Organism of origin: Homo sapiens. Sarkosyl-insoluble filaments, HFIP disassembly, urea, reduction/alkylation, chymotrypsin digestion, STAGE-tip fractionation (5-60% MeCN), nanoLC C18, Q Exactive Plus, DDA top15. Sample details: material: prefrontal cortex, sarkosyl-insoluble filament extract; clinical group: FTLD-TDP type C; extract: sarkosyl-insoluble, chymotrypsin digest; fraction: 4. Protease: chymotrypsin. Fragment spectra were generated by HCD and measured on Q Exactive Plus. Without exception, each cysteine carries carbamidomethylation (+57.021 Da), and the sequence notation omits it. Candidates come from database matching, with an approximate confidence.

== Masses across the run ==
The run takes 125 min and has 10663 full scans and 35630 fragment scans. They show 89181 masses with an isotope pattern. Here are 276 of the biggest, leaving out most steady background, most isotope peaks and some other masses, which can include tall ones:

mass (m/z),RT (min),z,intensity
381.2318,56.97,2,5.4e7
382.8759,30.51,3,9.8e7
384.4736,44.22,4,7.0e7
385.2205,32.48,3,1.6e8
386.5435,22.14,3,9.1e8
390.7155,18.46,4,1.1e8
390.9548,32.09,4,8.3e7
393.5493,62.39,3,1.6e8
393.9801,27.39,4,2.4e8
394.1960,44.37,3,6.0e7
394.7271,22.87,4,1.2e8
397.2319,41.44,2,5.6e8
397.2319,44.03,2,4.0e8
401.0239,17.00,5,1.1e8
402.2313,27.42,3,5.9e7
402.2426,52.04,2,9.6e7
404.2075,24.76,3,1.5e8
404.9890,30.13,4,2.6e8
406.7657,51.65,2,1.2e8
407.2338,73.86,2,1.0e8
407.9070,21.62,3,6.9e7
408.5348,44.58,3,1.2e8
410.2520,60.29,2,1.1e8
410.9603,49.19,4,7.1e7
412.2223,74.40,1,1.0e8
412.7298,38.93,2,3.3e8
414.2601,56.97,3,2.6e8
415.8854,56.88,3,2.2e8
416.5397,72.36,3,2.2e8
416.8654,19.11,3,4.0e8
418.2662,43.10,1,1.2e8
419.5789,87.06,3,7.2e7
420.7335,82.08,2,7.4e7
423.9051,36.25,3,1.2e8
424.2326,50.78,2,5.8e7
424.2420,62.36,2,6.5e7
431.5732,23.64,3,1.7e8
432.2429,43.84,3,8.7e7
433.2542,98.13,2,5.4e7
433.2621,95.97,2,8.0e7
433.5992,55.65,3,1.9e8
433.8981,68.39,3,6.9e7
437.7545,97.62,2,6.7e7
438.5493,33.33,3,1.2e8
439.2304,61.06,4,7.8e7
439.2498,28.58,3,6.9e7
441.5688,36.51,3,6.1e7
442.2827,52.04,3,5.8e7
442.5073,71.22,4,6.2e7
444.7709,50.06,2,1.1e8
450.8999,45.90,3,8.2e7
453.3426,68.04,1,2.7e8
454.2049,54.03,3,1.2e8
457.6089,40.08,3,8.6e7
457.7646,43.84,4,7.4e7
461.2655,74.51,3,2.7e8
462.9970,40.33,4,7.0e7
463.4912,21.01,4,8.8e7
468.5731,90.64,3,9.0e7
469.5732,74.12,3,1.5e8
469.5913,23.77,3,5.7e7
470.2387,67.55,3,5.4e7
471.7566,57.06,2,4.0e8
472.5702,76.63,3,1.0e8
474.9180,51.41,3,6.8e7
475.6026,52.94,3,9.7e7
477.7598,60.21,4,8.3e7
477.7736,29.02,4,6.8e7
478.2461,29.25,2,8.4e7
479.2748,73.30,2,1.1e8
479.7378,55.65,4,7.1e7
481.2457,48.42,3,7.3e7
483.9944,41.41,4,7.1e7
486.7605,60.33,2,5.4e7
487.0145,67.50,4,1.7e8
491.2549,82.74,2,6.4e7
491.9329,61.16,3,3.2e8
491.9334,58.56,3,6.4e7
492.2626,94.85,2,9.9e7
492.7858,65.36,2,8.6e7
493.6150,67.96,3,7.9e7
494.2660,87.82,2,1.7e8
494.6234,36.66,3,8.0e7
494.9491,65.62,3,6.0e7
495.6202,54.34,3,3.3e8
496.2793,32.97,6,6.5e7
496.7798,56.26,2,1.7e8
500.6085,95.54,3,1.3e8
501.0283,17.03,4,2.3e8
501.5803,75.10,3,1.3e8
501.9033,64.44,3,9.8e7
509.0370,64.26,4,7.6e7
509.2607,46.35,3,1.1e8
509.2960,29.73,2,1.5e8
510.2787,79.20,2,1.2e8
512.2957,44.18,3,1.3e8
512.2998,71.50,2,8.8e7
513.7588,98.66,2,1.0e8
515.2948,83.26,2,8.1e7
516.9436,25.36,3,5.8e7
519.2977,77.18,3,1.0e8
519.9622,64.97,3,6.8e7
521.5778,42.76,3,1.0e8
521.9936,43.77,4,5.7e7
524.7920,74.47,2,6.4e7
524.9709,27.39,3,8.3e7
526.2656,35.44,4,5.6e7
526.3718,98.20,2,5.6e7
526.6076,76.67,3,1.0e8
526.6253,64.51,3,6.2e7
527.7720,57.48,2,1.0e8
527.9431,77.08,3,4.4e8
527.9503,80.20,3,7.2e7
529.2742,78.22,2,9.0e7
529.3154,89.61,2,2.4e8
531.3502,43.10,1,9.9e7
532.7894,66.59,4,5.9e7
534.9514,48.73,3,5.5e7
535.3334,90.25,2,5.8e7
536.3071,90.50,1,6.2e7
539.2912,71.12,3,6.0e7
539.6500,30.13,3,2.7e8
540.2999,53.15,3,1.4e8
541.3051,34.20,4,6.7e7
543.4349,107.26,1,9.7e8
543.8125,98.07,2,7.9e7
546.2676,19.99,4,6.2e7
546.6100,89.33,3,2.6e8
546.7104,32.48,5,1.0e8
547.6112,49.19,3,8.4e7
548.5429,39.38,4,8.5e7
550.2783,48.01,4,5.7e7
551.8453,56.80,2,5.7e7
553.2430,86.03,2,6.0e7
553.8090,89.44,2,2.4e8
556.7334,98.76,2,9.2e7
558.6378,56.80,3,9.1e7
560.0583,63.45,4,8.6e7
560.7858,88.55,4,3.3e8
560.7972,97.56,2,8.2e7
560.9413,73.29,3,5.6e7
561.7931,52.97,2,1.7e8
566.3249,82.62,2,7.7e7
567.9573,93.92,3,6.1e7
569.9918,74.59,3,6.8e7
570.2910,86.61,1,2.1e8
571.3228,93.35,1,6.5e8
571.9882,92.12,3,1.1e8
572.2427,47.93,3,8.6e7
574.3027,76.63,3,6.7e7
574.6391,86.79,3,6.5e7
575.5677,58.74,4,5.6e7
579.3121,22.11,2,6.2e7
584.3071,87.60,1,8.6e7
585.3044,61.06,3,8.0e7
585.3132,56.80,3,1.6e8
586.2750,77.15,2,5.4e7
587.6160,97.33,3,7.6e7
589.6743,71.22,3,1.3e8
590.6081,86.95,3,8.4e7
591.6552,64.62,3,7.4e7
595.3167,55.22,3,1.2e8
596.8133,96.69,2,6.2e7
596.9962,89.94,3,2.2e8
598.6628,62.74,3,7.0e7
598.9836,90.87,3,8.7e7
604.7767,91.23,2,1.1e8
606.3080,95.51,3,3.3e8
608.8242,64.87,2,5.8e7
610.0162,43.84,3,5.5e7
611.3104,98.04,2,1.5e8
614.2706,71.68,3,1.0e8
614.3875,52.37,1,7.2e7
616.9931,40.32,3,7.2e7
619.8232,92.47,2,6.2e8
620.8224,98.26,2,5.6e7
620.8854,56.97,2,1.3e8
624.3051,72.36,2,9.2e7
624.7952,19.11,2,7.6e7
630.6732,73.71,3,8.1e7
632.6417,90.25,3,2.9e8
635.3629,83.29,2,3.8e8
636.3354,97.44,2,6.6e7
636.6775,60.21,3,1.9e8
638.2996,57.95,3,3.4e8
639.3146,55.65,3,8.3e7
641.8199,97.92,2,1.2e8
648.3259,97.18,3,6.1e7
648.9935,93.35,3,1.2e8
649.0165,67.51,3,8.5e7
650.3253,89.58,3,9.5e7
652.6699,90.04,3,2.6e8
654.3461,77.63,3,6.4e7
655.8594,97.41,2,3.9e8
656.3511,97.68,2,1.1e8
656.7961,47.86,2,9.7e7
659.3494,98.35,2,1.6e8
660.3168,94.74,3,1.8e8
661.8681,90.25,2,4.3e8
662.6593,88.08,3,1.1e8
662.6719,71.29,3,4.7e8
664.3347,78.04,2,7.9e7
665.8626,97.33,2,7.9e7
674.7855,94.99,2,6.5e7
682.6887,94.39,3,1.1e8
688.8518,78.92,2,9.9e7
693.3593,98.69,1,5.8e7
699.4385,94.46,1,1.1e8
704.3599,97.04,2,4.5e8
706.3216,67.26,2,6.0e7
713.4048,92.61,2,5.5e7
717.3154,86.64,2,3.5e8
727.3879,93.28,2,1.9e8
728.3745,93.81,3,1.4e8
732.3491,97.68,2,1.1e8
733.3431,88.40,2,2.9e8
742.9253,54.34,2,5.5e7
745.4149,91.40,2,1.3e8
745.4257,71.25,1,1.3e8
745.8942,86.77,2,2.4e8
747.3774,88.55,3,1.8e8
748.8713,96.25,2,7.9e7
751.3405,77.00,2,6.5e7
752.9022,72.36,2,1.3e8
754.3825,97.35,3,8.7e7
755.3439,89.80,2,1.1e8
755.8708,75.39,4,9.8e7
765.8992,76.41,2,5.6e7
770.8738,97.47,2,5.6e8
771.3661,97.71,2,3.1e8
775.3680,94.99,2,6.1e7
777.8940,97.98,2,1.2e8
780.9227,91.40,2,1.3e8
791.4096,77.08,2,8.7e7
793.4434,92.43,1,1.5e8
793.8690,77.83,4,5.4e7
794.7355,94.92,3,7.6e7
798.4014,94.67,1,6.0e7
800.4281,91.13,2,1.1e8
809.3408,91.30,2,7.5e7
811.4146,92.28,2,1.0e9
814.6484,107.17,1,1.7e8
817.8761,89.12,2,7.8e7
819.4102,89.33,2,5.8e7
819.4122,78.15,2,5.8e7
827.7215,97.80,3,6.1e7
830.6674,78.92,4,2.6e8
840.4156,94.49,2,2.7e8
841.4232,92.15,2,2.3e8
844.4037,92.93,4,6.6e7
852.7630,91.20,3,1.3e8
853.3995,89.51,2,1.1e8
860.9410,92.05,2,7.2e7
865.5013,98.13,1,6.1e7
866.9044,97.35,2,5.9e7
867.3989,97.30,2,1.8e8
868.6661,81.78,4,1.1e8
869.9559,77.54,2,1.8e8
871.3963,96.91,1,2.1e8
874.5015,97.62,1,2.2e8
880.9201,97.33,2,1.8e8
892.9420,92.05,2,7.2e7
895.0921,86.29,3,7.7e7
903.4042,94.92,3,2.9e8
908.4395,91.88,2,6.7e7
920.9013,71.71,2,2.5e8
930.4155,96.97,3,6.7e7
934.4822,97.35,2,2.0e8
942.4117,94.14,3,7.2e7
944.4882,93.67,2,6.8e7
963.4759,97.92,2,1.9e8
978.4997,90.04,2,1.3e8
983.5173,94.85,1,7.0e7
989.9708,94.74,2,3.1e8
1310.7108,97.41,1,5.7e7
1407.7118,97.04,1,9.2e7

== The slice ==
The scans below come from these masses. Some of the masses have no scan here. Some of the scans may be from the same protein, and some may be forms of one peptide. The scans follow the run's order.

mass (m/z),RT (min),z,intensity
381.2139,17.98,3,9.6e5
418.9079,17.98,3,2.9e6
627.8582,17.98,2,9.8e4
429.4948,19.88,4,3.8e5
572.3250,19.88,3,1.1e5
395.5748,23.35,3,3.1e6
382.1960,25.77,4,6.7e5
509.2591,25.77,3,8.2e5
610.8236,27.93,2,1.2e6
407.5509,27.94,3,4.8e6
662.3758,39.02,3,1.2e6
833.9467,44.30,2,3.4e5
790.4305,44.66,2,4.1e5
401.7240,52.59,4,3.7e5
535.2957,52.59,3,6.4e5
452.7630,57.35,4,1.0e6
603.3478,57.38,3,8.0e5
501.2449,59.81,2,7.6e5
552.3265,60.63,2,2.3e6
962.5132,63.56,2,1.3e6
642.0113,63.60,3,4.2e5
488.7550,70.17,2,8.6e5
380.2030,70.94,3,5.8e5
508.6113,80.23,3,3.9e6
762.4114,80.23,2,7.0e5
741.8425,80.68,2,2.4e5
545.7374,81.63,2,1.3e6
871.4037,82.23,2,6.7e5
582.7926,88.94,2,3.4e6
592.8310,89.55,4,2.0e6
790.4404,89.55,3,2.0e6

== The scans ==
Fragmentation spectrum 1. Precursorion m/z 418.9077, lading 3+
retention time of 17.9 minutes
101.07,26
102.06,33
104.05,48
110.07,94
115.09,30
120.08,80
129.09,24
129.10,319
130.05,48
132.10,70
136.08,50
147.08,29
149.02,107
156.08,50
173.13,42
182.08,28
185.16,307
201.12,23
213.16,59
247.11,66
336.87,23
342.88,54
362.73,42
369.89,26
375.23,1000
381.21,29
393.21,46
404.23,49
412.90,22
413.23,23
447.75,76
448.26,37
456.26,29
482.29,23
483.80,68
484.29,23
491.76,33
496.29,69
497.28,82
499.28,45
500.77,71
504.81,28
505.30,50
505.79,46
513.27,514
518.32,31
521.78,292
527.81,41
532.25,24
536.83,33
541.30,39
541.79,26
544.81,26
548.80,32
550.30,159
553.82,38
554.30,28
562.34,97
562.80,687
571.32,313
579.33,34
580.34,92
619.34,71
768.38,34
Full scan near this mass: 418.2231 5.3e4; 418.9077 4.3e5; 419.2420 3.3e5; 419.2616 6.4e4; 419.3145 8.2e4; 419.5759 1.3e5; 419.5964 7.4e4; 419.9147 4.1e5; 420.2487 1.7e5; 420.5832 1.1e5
Assignments: 247.11 y2 +PM; 532.25 y4 +ER; 393.21 y6^2 +PR; 521.78 y8^2 +TR; 571.32 y9^2 +V; 381.21 y9^3; 213.16 b2 +IV; 504.81 b8^2; 768.38 y6-NH3; 513.27 y8-NH3^2; 562.80 y9-NH3^2; 496.29 b8-NH3^2; 185.16 a2; 412.90 prec-H2O^3; 413.23 prec-NH3^3; 173.13 internal VT-CO; 201.12 internal VT; 102.06 E immonium; 104.05 M immonium
Proposed sequence: IVTRPRERPM
How sure: confident, 99%
Source protein: NADH dehydrogenase [ubiquinone] 1 beta subcomplex subunit 9 (NDUFB9, Q9Y6M9)

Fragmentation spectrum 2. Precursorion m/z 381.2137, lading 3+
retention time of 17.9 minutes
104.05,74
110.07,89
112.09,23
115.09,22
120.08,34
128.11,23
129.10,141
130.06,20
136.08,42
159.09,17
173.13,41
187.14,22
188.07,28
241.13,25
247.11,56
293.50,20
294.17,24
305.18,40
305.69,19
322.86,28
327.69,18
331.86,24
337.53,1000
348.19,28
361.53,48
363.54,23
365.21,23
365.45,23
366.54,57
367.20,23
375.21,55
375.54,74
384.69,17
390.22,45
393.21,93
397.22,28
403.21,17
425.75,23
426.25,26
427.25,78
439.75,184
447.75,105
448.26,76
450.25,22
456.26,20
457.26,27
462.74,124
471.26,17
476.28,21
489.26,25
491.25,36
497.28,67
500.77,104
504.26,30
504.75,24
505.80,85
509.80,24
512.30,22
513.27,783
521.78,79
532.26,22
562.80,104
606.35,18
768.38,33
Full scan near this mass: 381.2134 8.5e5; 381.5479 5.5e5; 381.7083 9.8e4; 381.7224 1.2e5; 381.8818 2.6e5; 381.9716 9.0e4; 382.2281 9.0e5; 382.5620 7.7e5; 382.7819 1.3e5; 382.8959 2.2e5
Against scan 1, the neutral mass is about 113.08 Da lighter. The two peak together, so the shorter may have broken off the longer in the ion source. Shared peaks include that scan's y2, y4, y6^2 and y8^2. Shifted by that mass, divided by the ion's charge: that scan's b8^2 to 448.26 (b7^2 here).
Assignments: 247.11 y2 +PM; 403.21 y3 +R; 532.26 y4 +E; 393.21 y6^2 +PR; 471.26 y7^2 +R; 521.78 y8^2 +T; 348.19 y8^3; 305.69 b5^2; 448.26 b7^2 +ER; 768.38 y6-NH3; 384.69 y6-NH3^2; 462.74 y7-NH3^2; 513.27 y8-NH3^2; 439.75 b7-NH3^2; 173.13 a2; 375.21 prec-H2O^3; 375.54 prec-NH3^3; 104.05 M immonium; 112.09 R-NH3 immonium
Proposed sequence: VTRPRERPM
How sure: confident, 99%
Source protein: NADH dehydrogenase [ubiquinone] 1 beta subcomplex subunit 9 (NDUFB9, Q9Y6M9)

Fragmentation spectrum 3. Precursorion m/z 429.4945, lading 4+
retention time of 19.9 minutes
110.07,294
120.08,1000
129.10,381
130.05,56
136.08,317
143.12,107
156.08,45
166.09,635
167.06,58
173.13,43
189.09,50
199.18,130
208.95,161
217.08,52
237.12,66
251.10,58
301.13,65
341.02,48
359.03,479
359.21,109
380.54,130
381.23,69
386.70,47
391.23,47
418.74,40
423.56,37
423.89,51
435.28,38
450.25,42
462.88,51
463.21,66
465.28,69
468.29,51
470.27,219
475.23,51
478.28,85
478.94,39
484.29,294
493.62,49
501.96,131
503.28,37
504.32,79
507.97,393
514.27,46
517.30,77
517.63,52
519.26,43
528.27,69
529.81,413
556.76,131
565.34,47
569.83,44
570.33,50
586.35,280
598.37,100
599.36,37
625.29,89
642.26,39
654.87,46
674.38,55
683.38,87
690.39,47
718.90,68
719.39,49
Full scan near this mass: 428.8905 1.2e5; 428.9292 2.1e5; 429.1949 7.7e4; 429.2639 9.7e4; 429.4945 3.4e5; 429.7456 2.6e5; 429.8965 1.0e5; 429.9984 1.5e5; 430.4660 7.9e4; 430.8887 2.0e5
Assignments: 166.09 y1 +F; 237.12 y2 +A; 470.27 b4; 598.37 b5 +K; 418.74 b7^2 +HT; 654.87 b11^2; 683.38 b12^2 +G; 493.62 b13^3 +I; 517.30 b14^3 +A; 359.21 b6-H2O^2; 674.38 b12-H2O^2; 110.07 H immonium; 120.08 F immonium
Proposed sequence: VVRDKHTKESKGIAF
How sure: confident, 99%
Source protein: RNA-binding protein 45 (RBM45, Q8IUH3)

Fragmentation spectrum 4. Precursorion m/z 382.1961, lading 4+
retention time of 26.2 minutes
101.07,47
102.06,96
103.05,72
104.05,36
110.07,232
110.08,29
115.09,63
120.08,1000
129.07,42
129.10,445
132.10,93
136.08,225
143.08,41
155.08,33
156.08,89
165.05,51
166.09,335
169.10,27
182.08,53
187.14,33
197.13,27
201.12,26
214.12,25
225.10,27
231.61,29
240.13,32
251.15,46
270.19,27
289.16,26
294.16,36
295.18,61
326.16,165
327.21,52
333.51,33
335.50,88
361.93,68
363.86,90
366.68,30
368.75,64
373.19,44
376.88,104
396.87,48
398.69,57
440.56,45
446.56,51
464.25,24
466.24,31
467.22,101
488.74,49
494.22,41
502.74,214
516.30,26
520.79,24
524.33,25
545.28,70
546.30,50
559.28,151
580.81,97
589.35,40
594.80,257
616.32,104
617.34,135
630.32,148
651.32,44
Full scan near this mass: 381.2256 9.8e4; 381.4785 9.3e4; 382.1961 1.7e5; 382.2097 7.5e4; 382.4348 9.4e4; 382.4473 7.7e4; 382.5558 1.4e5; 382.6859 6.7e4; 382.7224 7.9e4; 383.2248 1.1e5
Assignments: 166.09 y1 +F; 225.10 b2 +SH; 398.69 b7^2; 467.22 b8^2 +H; 502.74 b9^2 +A; 335.50 b9^3; 559.28 b10^2 +I; 373.19 b10^3; 594.80 b11^2 +A; 396.87 b11^3; 630.32 b12^2 +A; 494.22 b9-NH3^2; 115.09 internal AA-CO; 143.08 internal AA; 110.07 H immonium; 120.08 F immonium
Proposed sequence: SHGRSRDHAIAATF
How sure: confident, 99%
Source protein: Myeloid-associated differentiation marker (MYADM, Q96S97)

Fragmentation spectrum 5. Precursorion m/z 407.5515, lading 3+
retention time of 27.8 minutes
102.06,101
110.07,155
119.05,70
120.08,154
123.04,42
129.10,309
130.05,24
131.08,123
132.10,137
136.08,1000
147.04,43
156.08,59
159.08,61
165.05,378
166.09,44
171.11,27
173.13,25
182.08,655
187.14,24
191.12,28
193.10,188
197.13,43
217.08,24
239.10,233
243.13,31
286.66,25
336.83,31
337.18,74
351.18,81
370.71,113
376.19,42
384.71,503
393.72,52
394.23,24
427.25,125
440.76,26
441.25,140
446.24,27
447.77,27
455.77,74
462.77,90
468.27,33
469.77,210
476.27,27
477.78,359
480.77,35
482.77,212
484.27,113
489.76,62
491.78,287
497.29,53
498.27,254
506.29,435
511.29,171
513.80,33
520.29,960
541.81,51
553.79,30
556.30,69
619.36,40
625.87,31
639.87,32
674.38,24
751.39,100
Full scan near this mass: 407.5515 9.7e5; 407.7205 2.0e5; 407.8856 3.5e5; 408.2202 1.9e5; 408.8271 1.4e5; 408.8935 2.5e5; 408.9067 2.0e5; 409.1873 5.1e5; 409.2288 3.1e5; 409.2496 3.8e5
Assignments: 182.08 y1 +Y; 239.10 y2 +G; 384.71 b7^2; 441.25 b8^2 +I; 491.78 b9^2 +T; 520.29 b10^2 +G; 468.27 b4-NH3; 751.39 b7-NH3; 376.19 b7-NH3^2; 482.77 b9-H2O^2; 511.29 b10-H2O^2; 131.08 internal TG-CO; 159.08 internal TG; 243.13 internal EI; 102.06 E immonium; 136.08 Y immonium
Proposed sequence: TRARPGEITGY
How sure: probable, 90%
Source protein: Myeloid-associated differentiation marker (MYADM, Q96S97)

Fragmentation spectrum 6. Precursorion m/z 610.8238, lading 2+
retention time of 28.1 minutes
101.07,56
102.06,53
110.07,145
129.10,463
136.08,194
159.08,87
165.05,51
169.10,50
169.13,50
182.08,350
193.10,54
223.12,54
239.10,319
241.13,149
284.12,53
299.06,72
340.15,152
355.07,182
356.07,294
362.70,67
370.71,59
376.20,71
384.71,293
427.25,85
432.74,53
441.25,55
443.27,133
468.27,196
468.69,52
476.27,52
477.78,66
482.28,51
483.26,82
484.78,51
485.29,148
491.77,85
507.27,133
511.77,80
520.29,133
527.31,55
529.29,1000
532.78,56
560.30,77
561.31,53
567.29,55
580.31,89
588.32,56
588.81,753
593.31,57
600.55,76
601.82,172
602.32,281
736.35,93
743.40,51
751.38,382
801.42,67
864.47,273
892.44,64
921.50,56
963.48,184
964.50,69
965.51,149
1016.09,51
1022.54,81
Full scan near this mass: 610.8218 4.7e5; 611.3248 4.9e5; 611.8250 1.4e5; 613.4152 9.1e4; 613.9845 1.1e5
The same neutral mass as scan 5, in a different charge state and at about the same time. Shared peaks include that scan's b7^2, b8^2, b9^2, b10^2, y1 and y2.
Assignments: 182.08 y1 +Y; 239.10 y2 +G; 340.15 y3 +T; 736.35 y7; 892.44 y8 +R; 963.48 y9 +A; 560.30 y10^2 +R; 485.29 b4; 384.71 b7^2 +PGE; 441.25 b8^2 +I; 491.77 b9^2 +T; 520.29 b10^2 +G; 241.13 b2-NH3; 468.27 b4-NH3; 751.38 b7-NH3; 376.20 b7-NH3^2; 864.47 b8-NH3; 432.74 b8-NH3^2; 965.51 b9-NH3; 483.26 b9-NH3^2; 1022.54 b10-NH3; 511.77 b10-NH3^2; 601.82 prec-H2O^2; 602.32 prec-NH3^2; 159.08 internal TG; 284.12 internal PGE; 102.06 E immonium; 136.08 Y immonium
Proposed sequence: TRARPGEITGY
How sure: confident, 99%
Source protein: Myeloid-associated differentiation marker (MYADM, Q96S97)

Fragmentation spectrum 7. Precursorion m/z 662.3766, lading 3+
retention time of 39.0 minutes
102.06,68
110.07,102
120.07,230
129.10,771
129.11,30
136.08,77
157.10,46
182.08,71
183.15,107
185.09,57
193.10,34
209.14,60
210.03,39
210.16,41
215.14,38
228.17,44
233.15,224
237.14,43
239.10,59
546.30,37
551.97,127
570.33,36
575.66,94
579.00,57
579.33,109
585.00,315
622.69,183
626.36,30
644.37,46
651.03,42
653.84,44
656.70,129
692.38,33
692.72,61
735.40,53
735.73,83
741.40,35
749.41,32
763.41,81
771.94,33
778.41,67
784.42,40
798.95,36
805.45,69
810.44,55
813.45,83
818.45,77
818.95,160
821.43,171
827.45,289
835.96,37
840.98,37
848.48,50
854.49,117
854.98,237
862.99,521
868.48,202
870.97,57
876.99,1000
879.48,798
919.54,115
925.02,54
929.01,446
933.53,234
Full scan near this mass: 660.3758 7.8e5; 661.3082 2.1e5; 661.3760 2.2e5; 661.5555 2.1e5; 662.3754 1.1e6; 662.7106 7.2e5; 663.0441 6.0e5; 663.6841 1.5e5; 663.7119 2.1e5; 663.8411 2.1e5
Assignments: 120.07 y1 +T; 233.15 y2 +I; 771.94 y14^2; 835.96 y15^2 +Q; 879.48 y16^2 +S; 929.01 y17^2 +V; 228.17 b2 +KV; 813.45 b7; 827.45 b15^2; 876.99 b16^2 +V; 933.53 b17^2 +I; 102.06 y1-H2O; 215.14 y2-H2O; 210.16 b2-H2O; 818.45 b15-H2O^2; 818.95 b15-NH3^2; 868.48 b16-NH3^2; 925.02 b17-NH3^2; 656.70 prec-NH3^3; 129.11 R immonium
Proposed sequence: KVSQLQERTGRTAPTVIT
How sure: probable, 90%
Source protein: Phosphoglucomutase-1 (PGM1, P36871)

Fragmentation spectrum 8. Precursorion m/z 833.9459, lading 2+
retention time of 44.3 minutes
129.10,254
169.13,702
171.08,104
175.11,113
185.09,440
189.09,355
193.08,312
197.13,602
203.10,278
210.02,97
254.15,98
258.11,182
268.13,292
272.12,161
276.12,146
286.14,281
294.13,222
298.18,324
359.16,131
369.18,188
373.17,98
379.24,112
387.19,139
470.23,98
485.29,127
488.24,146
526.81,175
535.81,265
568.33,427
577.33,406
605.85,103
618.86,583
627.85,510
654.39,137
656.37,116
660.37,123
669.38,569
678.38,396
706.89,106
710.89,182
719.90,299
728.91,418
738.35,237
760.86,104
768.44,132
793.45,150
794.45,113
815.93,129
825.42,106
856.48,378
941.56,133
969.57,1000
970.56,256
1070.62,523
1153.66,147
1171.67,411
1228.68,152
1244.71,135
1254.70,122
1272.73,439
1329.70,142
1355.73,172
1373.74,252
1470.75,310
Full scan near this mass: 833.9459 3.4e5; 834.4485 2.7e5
Assignments: 193.08 y2 +SS; 294.13 y3 +T; 1470.75 y14; 197.13 b2 +PV; 298.18 b3 +T; 654.39 b6 +VTR; 856.48 b8 +TT; 969.57 b9 +I; 485.29 b9^2; 1070.62 b10 +T; 535.81 b10^2; 1171.67 b11 +T; 1272.73 b12 +T; 276.12 y3-H2O; 379.24 b4-H2O; 526.81 b10-H2O^2; 1153.66 b11-H2O; 577.33 b11-H2O^2; 1254.70 b12-H2O; 627.85 b12-H2O^2; 1355.73 b13-H2O; 678.38 b13-H2O^2; 728.91 b14-H2O^2; 169.13 a2; 825.42 prec-NH3^2; 171.08 internal TS-H2O; 175.11 internal TT-CO; 185.09 internal TT-H2O; 189.09 internal TS; 203.10 internal TT
Proposed sequence: PVTVTRTTITTTTTSS
How sure: confident, 99%
Source protein: Myeloid-associated differentiation marker (MYADM, Q96S97)

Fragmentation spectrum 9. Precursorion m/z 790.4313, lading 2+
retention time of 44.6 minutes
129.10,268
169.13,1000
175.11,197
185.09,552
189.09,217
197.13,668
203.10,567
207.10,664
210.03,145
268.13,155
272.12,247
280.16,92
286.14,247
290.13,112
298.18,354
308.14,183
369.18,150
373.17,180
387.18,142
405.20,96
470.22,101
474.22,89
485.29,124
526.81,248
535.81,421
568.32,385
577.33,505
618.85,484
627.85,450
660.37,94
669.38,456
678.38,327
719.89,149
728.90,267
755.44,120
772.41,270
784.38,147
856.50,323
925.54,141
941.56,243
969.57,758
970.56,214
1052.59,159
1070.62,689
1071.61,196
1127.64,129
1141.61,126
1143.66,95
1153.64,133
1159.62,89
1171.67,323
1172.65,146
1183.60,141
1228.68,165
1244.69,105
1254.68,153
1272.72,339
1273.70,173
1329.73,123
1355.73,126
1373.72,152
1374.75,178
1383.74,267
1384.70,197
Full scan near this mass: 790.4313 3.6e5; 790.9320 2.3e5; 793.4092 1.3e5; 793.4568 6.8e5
Compared with scan 8, this peptide measures about 87.03 Da lighter. Recurring here: that scan's b3, b8, b9, b9^2, b10, b10^2, b11 and b12. Shifted by that mass: scan 8's y3 to 207.10 (y2 here), y14 to 1383.74 (y13 here).
Assignments: 207.10 y2 +TS; 308.14 y3 +T; 1183.60 y11; 1383.74 y13 +TV; 197.13 b2 +PV; 298.18 b3 +T; 755.44 b7; 856.50 b8 +T; 969.57 b9 +I; 485.29 b9^2; 1070.62 b10 +T; 535.81 b10^2; 1171.67 b11 +T; 1272.72 b12 +T; 189.09 y2-H2O; 290.13 y3-H2O; 280.16 b3-H2O; 526.81 b10-H2O^2; 1153.64 b11-H2O; 577.33 b11-H2O^2; 1254.68 b12-H2O; 627.85 b12-H2O^2; 1355.73 b13-H2O; 678.38 b13-H2O^2; 728.90 b14-H2O^2; 169.13 a2; 175.11 internal TT-CO; 185.09 internal TT-H2O; 203.10 internal TT; 405.20 internal TTTT
Proposed sequence: PVTVTRTTITTTTTS
How sure: confident, 99%
Source protein: Myeloid-associated differentiation marker (MYADM, Q96S97)

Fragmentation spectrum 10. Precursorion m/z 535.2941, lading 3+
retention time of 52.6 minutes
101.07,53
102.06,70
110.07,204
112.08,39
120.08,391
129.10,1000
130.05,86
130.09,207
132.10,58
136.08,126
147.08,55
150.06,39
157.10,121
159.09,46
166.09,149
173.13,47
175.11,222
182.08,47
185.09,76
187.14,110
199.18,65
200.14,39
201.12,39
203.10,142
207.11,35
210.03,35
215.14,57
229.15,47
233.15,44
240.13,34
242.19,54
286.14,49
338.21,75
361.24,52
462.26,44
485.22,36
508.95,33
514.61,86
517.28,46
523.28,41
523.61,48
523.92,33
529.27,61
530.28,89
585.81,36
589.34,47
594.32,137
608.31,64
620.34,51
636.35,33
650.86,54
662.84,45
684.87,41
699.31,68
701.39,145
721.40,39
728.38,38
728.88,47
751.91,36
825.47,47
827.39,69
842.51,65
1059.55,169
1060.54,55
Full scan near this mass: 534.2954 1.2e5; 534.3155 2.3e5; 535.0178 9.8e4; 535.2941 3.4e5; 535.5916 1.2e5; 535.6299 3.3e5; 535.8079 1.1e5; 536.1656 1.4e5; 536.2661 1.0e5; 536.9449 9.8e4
Assignments: 132.10 y1 +L; 233.15 y2 +T; 361.24 y3 +K; 338.21 y5^2 +WK; 1059.55 y9; 530.28 y9^2; 594.32 y10^2 +K; 701.39 y12^2 +TI; 751.91 y13^2 +T; 203.10 b2 +TT; 215.14 y2-H2O; 585.81 y10-NH3^2; 185.09 b2-H2O; 286.14 b3-H2O; 728.38 b13-NH3^2; 175.11 a2; 699.31 internal PGDDWK; 159.09 W immonium; 728.88 b13-NH3^2 13C
Proposed sequence: TTTIKPGDDWKKTL
How sure: confident, 99%
Source protein: Probable ATP-dependent RNA helicase DDX6 (DDX6, P26196)

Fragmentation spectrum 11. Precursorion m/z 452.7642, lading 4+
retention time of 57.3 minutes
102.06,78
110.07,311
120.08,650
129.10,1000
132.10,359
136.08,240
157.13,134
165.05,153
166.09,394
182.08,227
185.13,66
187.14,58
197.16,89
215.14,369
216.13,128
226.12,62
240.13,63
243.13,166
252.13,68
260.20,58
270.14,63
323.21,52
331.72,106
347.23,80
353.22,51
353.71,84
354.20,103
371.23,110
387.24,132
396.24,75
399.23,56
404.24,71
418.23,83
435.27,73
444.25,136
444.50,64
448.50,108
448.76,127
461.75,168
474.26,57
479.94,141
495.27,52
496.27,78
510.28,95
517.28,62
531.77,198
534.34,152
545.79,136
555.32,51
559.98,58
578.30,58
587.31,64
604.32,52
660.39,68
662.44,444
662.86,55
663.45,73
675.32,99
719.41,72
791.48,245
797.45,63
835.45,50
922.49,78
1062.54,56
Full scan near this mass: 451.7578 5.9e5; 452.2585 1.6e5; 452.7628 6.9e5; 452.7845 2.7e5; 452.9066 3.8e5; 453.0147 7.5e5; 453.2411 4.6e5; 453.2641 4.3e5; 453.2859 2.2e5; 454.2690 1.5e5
Assignments: 132.10 y1 +L; 260.20 y2 +K; 347.23 y3 +S; 660.39 y6 +AEL; 719.41 y13^2; 479.94 y13^3; 371.23 b3 +KLE; 797.45 b7; 399.23 b7^2; 353.22 b3-H2O; 354.20 b3-NH3; 448.50 prec-NH3^4; 102.06 E immonium; 110.07 H immonium; 448.76 prec-NH3^4 13C
Proposed sequence: KLEPSNKTIHAELSKL
How sure: probable, 90%
Source protein: Peptidyl-prolyl cis-trans isomerase FKBP8 (FKBP8, Q14318)

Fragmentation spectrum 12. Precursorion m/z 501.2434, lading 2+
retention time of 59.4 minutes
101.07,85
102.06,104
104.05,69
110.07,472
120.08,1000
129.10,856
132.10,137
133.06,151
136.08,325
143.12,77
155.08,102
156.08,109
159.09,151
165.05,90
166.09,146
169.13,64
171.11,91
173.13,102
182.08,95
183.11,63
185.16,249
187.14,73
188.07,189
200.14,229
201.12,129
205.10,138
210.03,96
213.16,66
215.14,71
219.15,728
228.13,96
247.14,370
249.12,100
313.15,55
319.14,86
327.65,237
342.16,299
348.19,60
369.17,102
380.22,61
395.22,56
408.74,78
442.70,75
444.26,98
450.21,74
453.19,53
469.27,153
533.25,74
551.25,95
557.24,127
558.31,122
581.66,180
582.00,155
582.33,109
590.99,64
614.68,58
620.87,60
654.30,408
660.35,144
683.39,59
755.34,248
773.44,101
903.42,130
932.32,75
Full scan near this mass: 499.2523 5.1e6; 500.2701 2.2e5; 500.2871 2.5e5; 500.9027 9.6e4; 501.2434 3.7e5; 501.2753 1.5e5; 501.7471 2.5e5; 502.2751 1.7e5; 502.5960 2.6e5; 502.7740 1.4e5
Assignments: 205.10 y1 +W; 342.16 y2 +H; 557.24 y4 +SQ; 654.30 y5 +P; 327.65 y5^2; 755.34 y6 +T; 247.14 b2 +VF; 348.19 b3 +T; 453.19 y3-NH3; 319.14 y5-NH3^2; 369.17 y6-H2O^2; 442.70 y7-H2O^2; 219.15 a2; 313.15 internal PSQ; 450.21 internal PSQH; 101.07 Q immonium; 110.07 H immonium; 120.08 F immonium; 159.09 W immonium
Proposed sequence: VFTPSQHW
How sure: confident, 99%
Source protein: N-acyl-phosphatidylethanolamine-hydrolyzing phospholipase D (NAPEPLD, Q6IQ20)

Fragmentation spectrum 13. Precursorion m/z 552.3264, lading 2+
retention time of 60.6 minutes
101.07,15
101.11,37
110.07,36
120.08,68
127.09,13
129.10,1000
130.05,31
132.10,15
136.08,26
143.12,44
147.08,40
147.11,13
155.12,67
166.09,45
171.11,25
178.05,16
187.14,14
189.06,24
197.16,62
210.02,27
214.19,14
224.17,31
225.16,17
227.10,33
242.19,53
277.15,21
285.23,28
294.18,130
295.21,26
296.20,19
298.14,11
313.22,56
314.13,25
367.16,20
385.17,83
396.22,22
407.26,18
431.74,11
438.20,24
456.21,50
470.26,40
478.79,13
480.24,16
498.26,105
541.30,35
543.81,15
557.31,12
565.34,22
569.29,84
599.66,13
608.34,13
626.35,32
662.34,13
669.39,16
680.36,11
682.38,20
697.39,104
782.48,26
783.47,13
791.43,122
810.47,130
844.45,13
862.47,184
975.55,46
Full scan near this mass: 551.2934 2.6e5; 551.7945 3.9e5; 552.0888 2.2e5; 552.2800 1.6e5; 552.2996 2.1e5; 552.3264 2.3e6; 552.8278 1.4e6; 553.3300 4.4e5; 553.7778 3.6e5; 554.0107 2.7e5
Assignments: 166.09 y1 +F; 294.18 y2 +K; 407.26 y3 +I; 565.34 y5 +SA; 791.43 y7 +PE; 396.22 y7^2; 862.47 y8 +A; 431.74 y8^2; 975.55 y9 +I; 242.19 b2 +KI; 313.22 b3 +A; 626.35 b6 +PES; 697.39 b7 +A; 810.47 b8 +I; 277.15 y2-NH3; 844.45 y8-H2O; 224.17 b2-H2O; 225.16 b2-NH3; 295.21 b3-H2O; 296.20 b3-NH3; 608.34 b6-H2O; 680.36 b7-NH3; 101.11 a1; 214.19 a2; 285.23 a3; 669.39 a7; 782.48 a8; 543.81 prec-NH3^2; 298.14 internal APE; 314.13 internal PES; 385.17 internal APES; 498.26 internal PESAI; 120.08 F immonium
Proposed sequence: KIAPESAIKF
How sure: confident, 99%
Source protein: Mitochondrial adenyl nucleotide antiporter SLC25A25 (SLC25A25, Q6KCM7) (or a close relative)

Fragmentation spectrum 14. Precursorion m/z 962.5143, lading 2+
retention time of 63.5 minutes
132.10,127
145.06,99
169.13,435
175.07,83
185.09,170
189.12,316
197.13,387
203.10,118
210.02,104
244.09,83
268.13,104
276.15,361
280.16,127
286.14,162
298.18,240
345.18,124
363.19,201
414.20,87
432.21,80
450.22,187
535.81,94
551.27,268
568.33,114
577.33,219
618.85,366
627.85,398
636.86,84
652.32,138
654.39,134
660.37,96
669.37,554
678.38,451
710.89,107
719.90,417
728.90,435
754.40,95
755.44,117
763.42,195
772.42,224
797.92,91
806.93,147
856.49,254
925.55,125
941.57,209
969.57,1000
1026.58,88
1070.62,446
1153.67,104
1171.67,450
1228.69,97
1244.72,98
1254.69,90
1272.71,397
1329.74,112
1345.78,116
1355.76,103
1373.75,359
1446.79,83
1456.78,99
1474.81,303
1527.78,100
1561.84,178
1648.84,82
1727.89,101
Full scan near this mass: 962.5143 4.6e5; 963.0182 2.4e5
Relative to scan 8, the neutral mass is about 257.14 Da heavier. Shared peaks include that scan's b3, b6, b8, b9, b10, b10^2, b11 and b12. Shifted by that mass: that scan's y2 to 450.22 (y5 here), y3 to 551.27 (y6 here), y14 to 1727.89 (y17 here).
Assignments: 132.10 y1 +L; 189.12 y2 +G; 276.15 y3 +S; 363.19 y4 +S; 450.22 y5 +S; 551.27 y6 +T; 652.32 y7 +T; 1527.78 y15; 1727.89 y17 +TV; 197.13 b2 +PV; 298.18 b3 +T; 654.39 b6 +VTR; 755.44 b7 +T; 856.49 b8 +T; 969.57 b9 +I; 1070.62 b10 +T; 535.81 b10^2; 1171.67 b11 +T; 1272.71 b12 +T; 636.86 b12^2; 1373.75 b13 +T; 1474.81 b14 +T; 1561.84 b15 +S; 345.18 y4-H2O; 432.21 y5-H2O; 280.16 b3-H2O; 577.33 b11-H2O^2; 1254.69 b12-H2O; 627.85 b12-H2O^2; 1355.76 b13-H2O; 678.38 b13-H2O^2; 1456.78 b14-H2O; 728.90 b14-H2O^2; 772.42 b15-H2O^2; 169.13 a2; 941.57 a9; 1244.72 a12; 145.06 internal SG; 175.07 internal SS; 185.09 internal TT-H2O; 203.10 internal TT
Proposed sequence: PVTVTRTTITTTTTSSSGL
How sure: confident, 99%
Source protein: Myeloid-associated differentiation marker (MYADM, Q96S97)

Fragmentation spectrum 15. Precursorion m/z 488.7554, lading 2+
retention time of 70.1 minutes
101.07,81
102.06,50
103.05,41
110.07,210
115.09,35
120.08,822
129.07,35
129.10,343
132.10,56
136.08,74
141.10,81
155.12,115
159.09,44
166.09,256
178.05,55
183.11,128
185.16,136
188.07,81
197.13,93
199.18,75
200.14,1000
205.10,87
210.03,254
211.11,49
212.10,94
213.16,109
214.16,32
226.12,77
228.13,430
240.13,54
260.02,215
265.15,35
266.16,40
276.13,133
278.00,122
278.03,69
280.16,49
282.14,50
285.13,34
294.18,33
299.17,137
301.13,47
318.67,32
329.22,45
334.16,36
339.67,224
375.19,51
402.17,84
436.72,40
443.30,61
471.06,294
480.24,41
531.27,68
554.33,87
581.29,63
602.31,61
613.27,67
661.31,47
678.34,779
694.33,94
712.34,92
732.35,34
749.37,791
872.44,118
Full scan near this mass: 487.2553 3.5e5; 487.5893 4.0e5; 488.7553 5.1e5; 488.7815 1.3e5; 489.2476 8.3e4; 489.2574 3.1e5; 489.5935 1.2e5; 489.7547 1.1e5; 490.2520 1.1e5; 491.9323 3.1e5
Assignments: 166.09 y1 +F; 581.29 y4 +CVR; 678.34 y5 +P; 339.67 y5^2; 749.37 y6 +A; 375.19 y6^2; 228.13 b2 +NI; 299.17 b3 +A; 661.31 y5-NH3; 732.35 y6-NH3; 211.11 b2-NH3; 282.14 b3-NH3; 200.14 a2; 480.24 prec-NH3^2; 120.08 F immonium
Proposed sequence: NIAPCVRF
How sure: probable, 85%
Source protein: Rab effector MyRIP (MYRIP, Q8NFW9)

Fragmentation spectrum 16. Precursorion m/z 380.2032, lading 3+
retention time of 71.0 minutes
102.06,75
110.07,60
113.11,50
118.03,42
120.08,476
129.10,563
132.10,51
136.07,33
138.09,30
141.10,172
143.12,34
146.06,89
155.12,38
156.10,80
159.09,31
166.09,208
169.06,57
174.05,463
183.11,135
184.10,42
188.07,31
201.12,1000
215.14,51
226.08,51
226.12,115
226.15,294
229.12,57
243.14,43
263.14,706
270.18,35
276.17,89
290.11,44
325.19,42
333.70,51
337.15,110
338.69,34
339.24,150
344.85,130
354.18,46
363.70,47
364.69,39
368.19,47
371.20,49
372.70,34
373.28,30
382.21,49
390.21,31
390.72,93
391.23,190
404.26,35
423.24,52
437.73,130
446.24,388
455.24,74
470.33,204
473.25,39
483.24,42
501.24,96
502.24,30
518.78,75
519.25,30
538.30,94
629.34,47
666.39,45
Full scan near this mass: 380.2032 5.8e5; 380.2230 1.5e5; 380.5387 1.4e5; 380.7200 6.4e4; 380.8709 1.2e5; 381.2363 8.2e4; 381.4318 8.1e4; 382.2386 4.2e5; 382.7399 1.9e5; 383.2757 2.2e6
Assignments: 166.09 y1 +F; 263.14 y2 +P; 391.23 y3 +K; 538.30 y4 +F; 666.39 y5 +K; 333.70 y5^2; 390.72 y6^2 +N; 455.24 y7^2 +E; 229.12 b2 +DL; 325.19 y5-NH3^2; 382.21 y6-NH3^2; 446.24 y7-H2O^2; 201.12 a2; 226.15 internal KP; 243.14 internal NK; 276.17 internal KF; 390.21 internal NKF; 404.26 internal KFK; 519.25 internal ENKF; 102.06 E immonium; 120.08 F immonium
Proposed sequence: DLENKFKPF as its M+1 isotope
How sure: confident, 99%
Source protein: Phosphoglucomutase-1 (PGM1, P36871) (or a close relative)

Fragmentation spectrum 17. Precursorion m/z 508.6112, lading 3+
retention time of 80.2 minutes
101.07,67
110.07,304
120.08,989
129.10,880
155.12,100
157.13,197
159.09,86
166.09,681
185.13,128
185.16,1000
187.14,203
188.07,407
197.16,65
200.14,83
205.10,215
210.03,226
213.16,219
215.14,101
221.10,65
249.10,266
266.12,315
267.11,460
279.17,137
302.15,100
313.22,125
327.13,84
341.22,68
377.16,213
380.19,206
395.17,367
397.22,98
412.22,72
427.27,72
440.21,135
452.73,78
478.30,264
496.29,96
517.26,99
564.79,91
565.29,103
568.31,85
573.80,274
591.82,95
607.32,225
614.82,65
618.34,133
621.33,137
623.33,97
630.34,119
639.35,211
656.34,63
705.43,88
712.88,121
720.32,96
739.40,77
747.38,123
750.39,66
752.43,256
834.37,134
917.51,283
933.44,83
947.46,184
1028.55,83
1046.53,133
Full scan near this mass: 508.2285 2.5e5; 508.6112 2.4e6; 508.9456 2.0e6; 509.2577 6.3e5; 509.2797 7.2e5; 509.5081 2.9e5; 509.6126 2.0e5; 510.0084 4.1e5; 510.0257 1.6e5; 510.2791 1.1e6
Assignments: 166.09 y1 +F; 279.17 y2 +L; 478.30 y4 +KA; 705.43 y6 +NI; 917.51 y8 +PD; 591.82 y10^2 +HQ; 656.34 y11^2 +E; 712.88 y12^2 +L; 213.16 b2 +VL; 607.32 b5 +EHQ; 933.44 b8 +PDN; 1046.53 b9 +I; 623.33 b11^2 +KA; 614.82 b11-NH3^2; 185.16 a2; 313.22 internal IKA; 327.13 internal PDN; 377.16 internal EHQ-H2O; 380.19 internal LEH; 395.17 internal EHQ; 427.27 internal NIKA; 440.21 internal PDNI; 639.35 internal PDNIKA; 101.07 Q immonium; 110.07 H immonium; 120.08 F immonium
Proposed sequence: VLEHQPDNIKALF
How sure: confident, 99%
Source protein: Peptidyl-prolyl cis-trans isomerase FKBP8 (FKBP8, Q14318)

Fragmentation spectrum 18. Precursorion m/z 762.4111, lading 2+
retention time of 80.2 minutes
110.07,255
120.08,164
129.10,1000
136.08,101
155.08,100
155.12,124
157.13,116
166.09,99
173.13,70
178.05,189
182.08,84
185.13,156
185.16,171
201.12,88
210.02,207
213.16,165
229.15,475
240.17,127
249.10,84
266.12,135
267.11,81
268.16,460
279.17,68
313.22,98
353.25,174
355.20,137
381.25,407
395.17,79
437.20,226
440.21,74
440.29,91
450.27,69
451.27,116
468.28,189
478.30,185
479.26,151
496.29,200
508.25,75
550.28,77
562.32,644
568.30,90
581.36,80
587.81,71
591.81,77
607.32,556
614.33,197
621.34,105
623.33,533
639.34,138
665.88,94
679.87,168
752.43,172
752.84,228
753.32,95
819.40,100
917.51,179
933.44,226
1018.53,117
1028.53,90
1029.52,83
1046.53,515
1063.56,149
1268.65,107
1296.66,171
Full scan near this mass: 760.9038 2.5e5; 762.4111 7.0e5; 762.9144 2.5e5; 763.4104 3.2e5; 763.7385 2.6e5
Same neutral mass as scan 17, in a different charge state and at about the same time. Recurring here: that scan's b8, b9, b11^2, y1, y2, y4, y8 and y10^2.
Assignments: 166.09 y1 +F; 279.17 y2 +L; 478.30 y4 +KA; 917.51 y8; 591.81 y10^2 +HQ; 213.16 b2 +VL; 479.26 b4 +EH; 607.32 b5 +Q; 819.40 b7 +PD; 933.44 b8 +N; 1046.53 b9 +I; 587.81 b10^2 +K; 623.33 b11^2 +A; 679.87 b12^2 +L; 614.33 b11-H2O^2; 185.16 a2; 451.27 a4; 1018.53 a9; 313.22 internal IKA; 395.17 internal EHQ; 440.21 internal PDNI; 508.25 internal LEHQ; 568.30 internal PDNIK; 110.07 H immonium; 120.08 F immonium
Proposed sequence: VLEHQPDNIKALF
How sure: confident, 99%
Source protein: Peptidyl-prolyl cis-trans isomerase FKBP8 (FKBP8, Q14318)

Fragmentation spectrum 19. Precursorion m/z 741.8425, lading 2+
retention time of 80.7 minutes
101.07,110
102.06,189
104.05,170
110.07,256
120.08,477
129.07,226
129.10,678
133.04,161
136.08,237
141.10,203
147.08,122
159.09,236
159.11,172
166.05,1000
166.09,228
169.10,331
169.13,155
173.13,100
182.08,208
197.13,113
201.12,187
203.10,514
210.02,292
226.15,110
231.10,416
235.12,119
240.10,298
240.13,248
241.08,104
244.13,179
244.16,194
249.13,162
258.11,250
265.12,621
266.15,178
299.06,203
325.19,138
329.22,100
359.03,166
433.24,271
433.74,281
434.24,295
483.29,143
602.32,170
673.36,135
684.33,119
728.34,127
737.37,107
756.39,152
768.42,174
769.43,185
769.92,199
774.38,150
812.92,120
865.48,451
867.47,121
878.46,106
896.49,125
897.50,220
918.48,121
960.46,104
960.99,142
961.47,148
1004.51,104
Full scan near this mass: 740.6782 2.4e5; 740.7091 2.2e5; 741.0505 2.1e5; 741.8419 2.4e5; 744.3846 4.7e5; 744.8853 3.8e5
Assignments: -
Proposed sequence: no peptide assigned

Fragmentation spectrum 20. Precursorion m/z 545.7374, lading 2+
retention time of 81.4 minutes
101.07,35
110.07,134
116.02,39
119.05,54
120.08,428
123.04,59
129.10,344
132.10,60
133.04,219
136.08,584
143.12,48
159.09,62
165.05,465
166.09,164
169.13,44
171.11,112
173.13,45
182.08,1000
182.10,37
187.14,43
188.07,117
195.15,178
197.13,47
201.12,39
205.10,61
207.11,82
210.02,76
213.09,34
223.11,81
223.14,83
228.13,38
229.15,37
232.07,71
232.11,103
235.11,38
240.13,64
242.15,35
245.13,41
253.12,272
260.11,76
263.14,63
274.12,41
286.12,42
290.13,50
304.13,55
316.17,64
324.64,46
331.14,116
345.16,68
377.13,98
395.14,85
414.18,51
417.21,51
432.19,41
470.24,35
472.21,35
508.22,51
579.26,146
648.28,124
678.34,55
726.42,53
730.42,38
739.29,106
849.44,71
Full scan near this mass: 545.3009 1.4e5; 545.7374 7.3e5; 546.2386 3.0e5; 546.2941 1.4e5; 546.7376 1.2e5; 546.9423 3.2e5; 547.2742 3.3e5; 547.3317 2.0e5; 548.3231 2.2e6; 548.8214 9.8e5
Assignments: 182.08 y1 +Y; 253.12 y2 +A; 235.11 b2 +FS; 395.14 b3 +C; 508.22 b4 +I; 579.26 b5 +A; 739.29 b6 +C; 377.13 b3-H2O; 207.11 a2; 143.12 internal VA-CO; 171.11 internal VA; 232.07 internal AC; 232.11 internal CV-CO; 260.11 internal CV; 274.12 internal CI; 331.14 internal ACV; 345.16 internal CIA; 432.19 internal SCIA; 120.08 F immonium; 133.04 C(cam) immonium; 136.08 Y immonium
Proposed sequence: FSCIACVAY
How sure: confident, 99%
Source protein: Myeloid-associated differentiation marker (MYADM, Q96S97)

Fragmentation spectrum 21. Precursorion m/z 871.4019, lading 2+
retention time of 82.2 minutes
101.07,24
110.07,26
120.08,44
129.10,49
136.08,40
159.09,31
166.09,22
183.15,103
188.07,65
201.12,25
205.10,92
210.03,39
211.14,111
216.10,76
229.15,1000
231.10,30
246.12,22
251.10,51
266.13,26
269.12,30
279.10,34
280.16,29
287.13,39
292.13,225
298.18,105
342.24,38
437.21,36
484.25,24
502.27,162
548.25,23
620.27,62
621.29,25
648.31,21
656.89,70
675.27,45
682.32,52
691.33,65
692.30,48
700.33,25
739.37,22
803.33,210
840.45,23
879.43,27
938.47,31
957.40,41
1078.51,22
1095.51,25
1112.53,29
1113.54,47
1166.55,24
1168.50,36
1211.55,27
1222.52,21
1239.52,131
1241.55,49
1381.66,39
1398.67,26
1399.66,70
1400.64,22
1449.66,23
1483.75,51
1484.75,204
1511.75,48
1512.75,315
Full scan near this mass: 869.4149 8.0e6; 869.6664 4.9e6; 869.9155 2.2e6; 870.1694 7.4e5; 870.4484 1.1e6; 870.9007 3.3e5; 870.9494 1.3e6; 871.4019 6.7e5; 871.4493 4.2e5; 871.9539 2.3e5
Assignments: 205.10 y1 +W; 292.13 y2 +S; 502.27 y4 +PL; 938.47 y9; 279.10 b2 +DY; 675.27 b6; 803.33 b7 +Q; 957.40 b9 +PG; 1168.50 b11 +PN; 620.27 b12^2 +A; 1449.66 b14 +PL; 484.25 y4-H2O; 1222.52 b12-NH3; 251.10 a2; 269.12 internal GPN; 280.16 internal PLS-H2O; 298.18 internal PLS; 437.21 internal PGPNA; 101.07 Q immonium; 110.07 H immonium; 136.08 Y immonium; 159.09 W immonium
Proposed sequence: DYSTAHQPGPNAPLSW as its M+1 isotope
How sure: confident, 99%
Source protein: Chitinase domain-containing protein 1 (CHID1, Q9BWS9)

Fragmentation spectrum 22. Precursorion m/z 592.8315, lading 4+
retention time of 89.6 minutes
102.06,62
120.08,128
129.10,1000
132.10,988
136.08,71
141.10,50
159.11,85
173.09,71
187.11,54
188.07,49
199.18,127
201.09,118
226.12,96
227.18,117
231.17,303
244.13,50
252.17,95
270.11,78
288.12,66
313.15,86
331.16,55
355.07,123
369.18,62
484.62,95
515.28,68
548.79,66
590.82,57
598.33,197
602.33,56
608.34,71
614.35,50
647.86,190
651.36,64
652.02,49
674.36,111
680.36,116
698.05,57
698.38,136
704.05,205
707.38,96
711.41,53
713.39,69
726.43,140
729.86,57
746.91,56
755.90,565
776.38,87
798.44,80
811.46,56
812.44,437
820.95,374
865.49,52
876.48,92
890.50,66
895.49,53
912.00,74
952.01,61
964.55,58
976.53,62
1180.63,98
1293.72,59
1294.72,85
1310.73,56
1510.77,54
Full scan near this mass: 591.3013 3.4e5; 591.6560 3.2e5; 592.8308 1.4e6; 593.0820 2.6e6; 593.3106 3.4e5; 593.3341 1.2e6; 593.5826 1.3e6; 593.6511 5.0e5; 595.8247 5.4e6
Assignments: 132.10 y1 +L; 231.17 y2 +V; 331.16 b3 +SDK; 548.79 b10^2; 598.33 b11^2 +V; 1294.72 b12 +V; 647.86 b12^2; 698.38 b13^2 +T; 1510.77 b14 +D; 755.90 b14^2; 812.44 b15^2 +L; 876.48 b16^2 +K; 912.00 b17^2 +A; 608.34 b17^3; 976.53 b18^2 +E; 651.36 b18^3; 680.36 b19^3 +S; 713.39 b20^3 +V; 313.15 b3-H2O; 159.11 internal SV-CO; 173.09 internal AE-CO; 187.11 internal SV; 201.09 internal AE; 244.13 internal DK; 270.11 internal AES-H2O; 288.12 internal AES; 102.06 E immonium
Proposed sequence: SDKPVQDRGLVVTDLKAESVVL
How sure: confident, 99%
Source protein: Chitinase domain-containing protein 1 (CHID1, Q9BWS9)

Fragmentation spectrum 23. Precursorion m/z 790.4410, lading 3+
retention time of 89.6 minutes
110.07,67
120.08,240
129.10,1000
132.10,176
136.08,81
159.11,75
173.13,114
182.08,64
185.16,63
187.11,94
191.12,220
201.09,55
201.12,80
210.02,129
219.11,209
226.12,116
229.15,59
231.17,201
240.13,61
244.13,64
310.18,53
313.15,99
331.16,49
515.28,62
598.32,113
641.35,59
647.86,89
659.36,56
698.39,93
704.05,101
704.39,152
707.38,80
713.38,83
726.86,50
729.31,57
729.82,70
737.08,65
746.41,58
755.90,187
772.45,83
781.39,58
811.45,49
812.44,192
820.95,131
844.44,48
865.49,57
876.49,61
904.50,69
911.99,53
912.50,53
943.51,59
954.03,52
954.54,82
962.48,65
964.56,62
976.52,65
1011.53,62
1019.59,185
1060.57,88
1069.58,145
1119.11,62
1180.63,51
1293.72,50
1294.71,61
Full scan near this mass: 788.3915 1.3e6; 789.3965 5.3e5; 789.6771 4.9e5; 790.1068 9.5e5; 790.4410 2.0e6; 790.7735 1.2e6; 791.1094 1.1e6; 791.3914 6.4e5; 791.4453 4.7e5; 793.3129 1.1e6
Assignments: 132.10 y1 +L; 231.17 y2 +V; 1019.59 y19^2; 331.16 b3 +SDK; 598.32 b11^2; 1294.71 b12 +V; 647.86 b12^2; 698.39 b13^2 +T; 755.90 b14^2 +D; 812.44 b15^2 +L; 876.49 b16^2 +K; 976.52 b18^2 +AE; 1069.58 b20^2 +SV; 1119.11 b21^2 +V; 313.15 b3-H2O; 1011.53 b19-NH3^2; 1060.57 b20-H2O^2
Proposed sequence: SDKPVQDRGLVVTDLKAESVVL as its M+1 isotope
How sure: confident, 99%
Source protein: Chitinase domain-containing protein 1 (CHID1, Q9BWS9)

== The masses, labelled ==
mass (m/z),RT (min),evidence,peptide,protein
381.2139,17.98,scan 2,VTRPRERPM,NDUFB9
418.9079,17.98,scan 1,IVTRPRERPM,NDUFB9
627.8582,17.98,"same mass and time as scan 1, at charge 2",IVTRPRERPM,NDUFB9
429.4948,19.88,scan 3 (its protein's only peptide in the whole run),VVRDKHTKESKGIAF,RBM45 (rests on one peptide)
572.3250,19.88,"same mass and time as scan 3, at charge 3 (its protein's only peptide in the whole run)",VVRDKHTKESKGIAF,RBM45 (rests on one peptide)
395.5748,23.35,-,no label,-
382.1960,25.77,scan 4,SHGRSRDHAIAATF,MYADM
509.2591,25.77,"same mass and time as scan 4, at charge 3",SHGRSRDHAIAATF,MYADM
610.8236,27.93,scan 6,TRARPGEITGY,MYADM
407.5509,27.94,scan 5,TRARPGEITGY,MYADM
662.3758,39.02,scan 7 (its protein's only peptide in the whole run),KVSQLQERTGRTAPTVIT,PGM1 (rests on one peptide)
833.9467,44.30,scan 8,PVTVTRTTITTTTTSS,MYADM
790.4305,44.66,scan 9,PVTVTRTTITTTTTS,MYADM
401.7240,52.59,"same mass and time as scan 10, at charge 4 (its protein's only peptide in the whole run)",TTTIKPGDDWKKTL,DDX6 (rests on one peptide)
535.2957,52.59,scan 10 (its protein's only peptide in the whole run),TTTIKPGDDWKKTL,DDX6 (rests on one peptide)
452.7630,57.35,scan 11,KLEPSNKTIHAELSKL,FKBP8
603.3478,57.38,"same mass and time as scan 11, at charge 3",KLEPSNKTIHAELSKL,FKBP8
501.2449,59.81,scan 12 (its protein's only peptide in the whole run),VFTPSQHW,NAPEPLD (rests on one peptide)
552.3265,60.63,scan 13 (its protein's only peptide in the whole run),KIAPESAIKF,SLC25A25 (or a close relative) (rests on one peptide)
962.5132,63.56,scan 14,PVTVTRTTITTTTTSSSGL,MYADM
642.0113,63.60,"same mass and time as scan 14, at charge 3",PVTVTRTTITTTTTSSSGL,MYADM
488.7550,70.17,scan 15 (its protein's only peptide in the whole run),NIAPCVRF,MYRIP (rests on one peptide)
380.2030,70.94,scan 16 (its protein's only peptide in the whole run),DLENKFKPF as its M+1 isotope,PGM1 (or a close relative) (rests on one peptide)
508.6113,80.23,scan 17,VLEHQPDNIKALF,FKBP8
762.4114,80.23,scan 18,VLEHQPDNIKALF,FKBP8
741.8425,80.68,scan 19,no label,-
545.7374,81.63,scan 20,FSCIACVAY,MYADM
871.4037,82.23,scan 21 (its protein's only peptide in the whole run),DYSTAHQPGPNAPLSW as its M+1 isotope,CHID1 (rests on one peptide)
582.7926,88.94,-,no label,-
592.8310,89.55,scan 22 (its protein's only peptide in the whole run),SDKPVQDRGLVVTDLKAESVVL,CHID1 (rests on one peptide)
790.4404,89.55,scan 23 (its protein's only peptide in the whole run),SDKPVQDRGLVVTDLKAESVVL as its M+1 isotope,CHID1 (rests on one peptide)

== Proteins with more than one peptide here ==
- Scans 1 and 2: 2 peptides of NADH dehydrogenase [ubiquinone] 1 beta subcomplex subunit 9 (NDUFB9, Q9Y6M9). These scans cover residues 170-179 of its 179 residues.
- Scans 4, 5, 6, 8, 9, 14 and 20: 6 peptides of Myeloid-associated differentiation marker (MYADM, Q96S97). These scans cover residues 2-20, 129-151 and 158-168 of its 322 residues.
- Scans 7 and 16: 2 peptides of Phosphoglucomutase-1 (PGM1, P36871). These scans cover residues 176-184 and 545-562 of its 562 residues. 1 of the peptides could also come from a close relative.
- Scans 11, 17 and 18: 2 peptides of Peptidyl-prolyl cis-trans isomerase FKBP8 (FKBP8, Q14318). These scans cover residues 298-310 and 334-349 of its 412 residues.
- Scans 21, 22 and 23: 2 peptides of Chitinase domain-containing protein 1 (CHID1, Q9BWS9). These scans cover residues 41-62 and 262-277 of its 393 residues.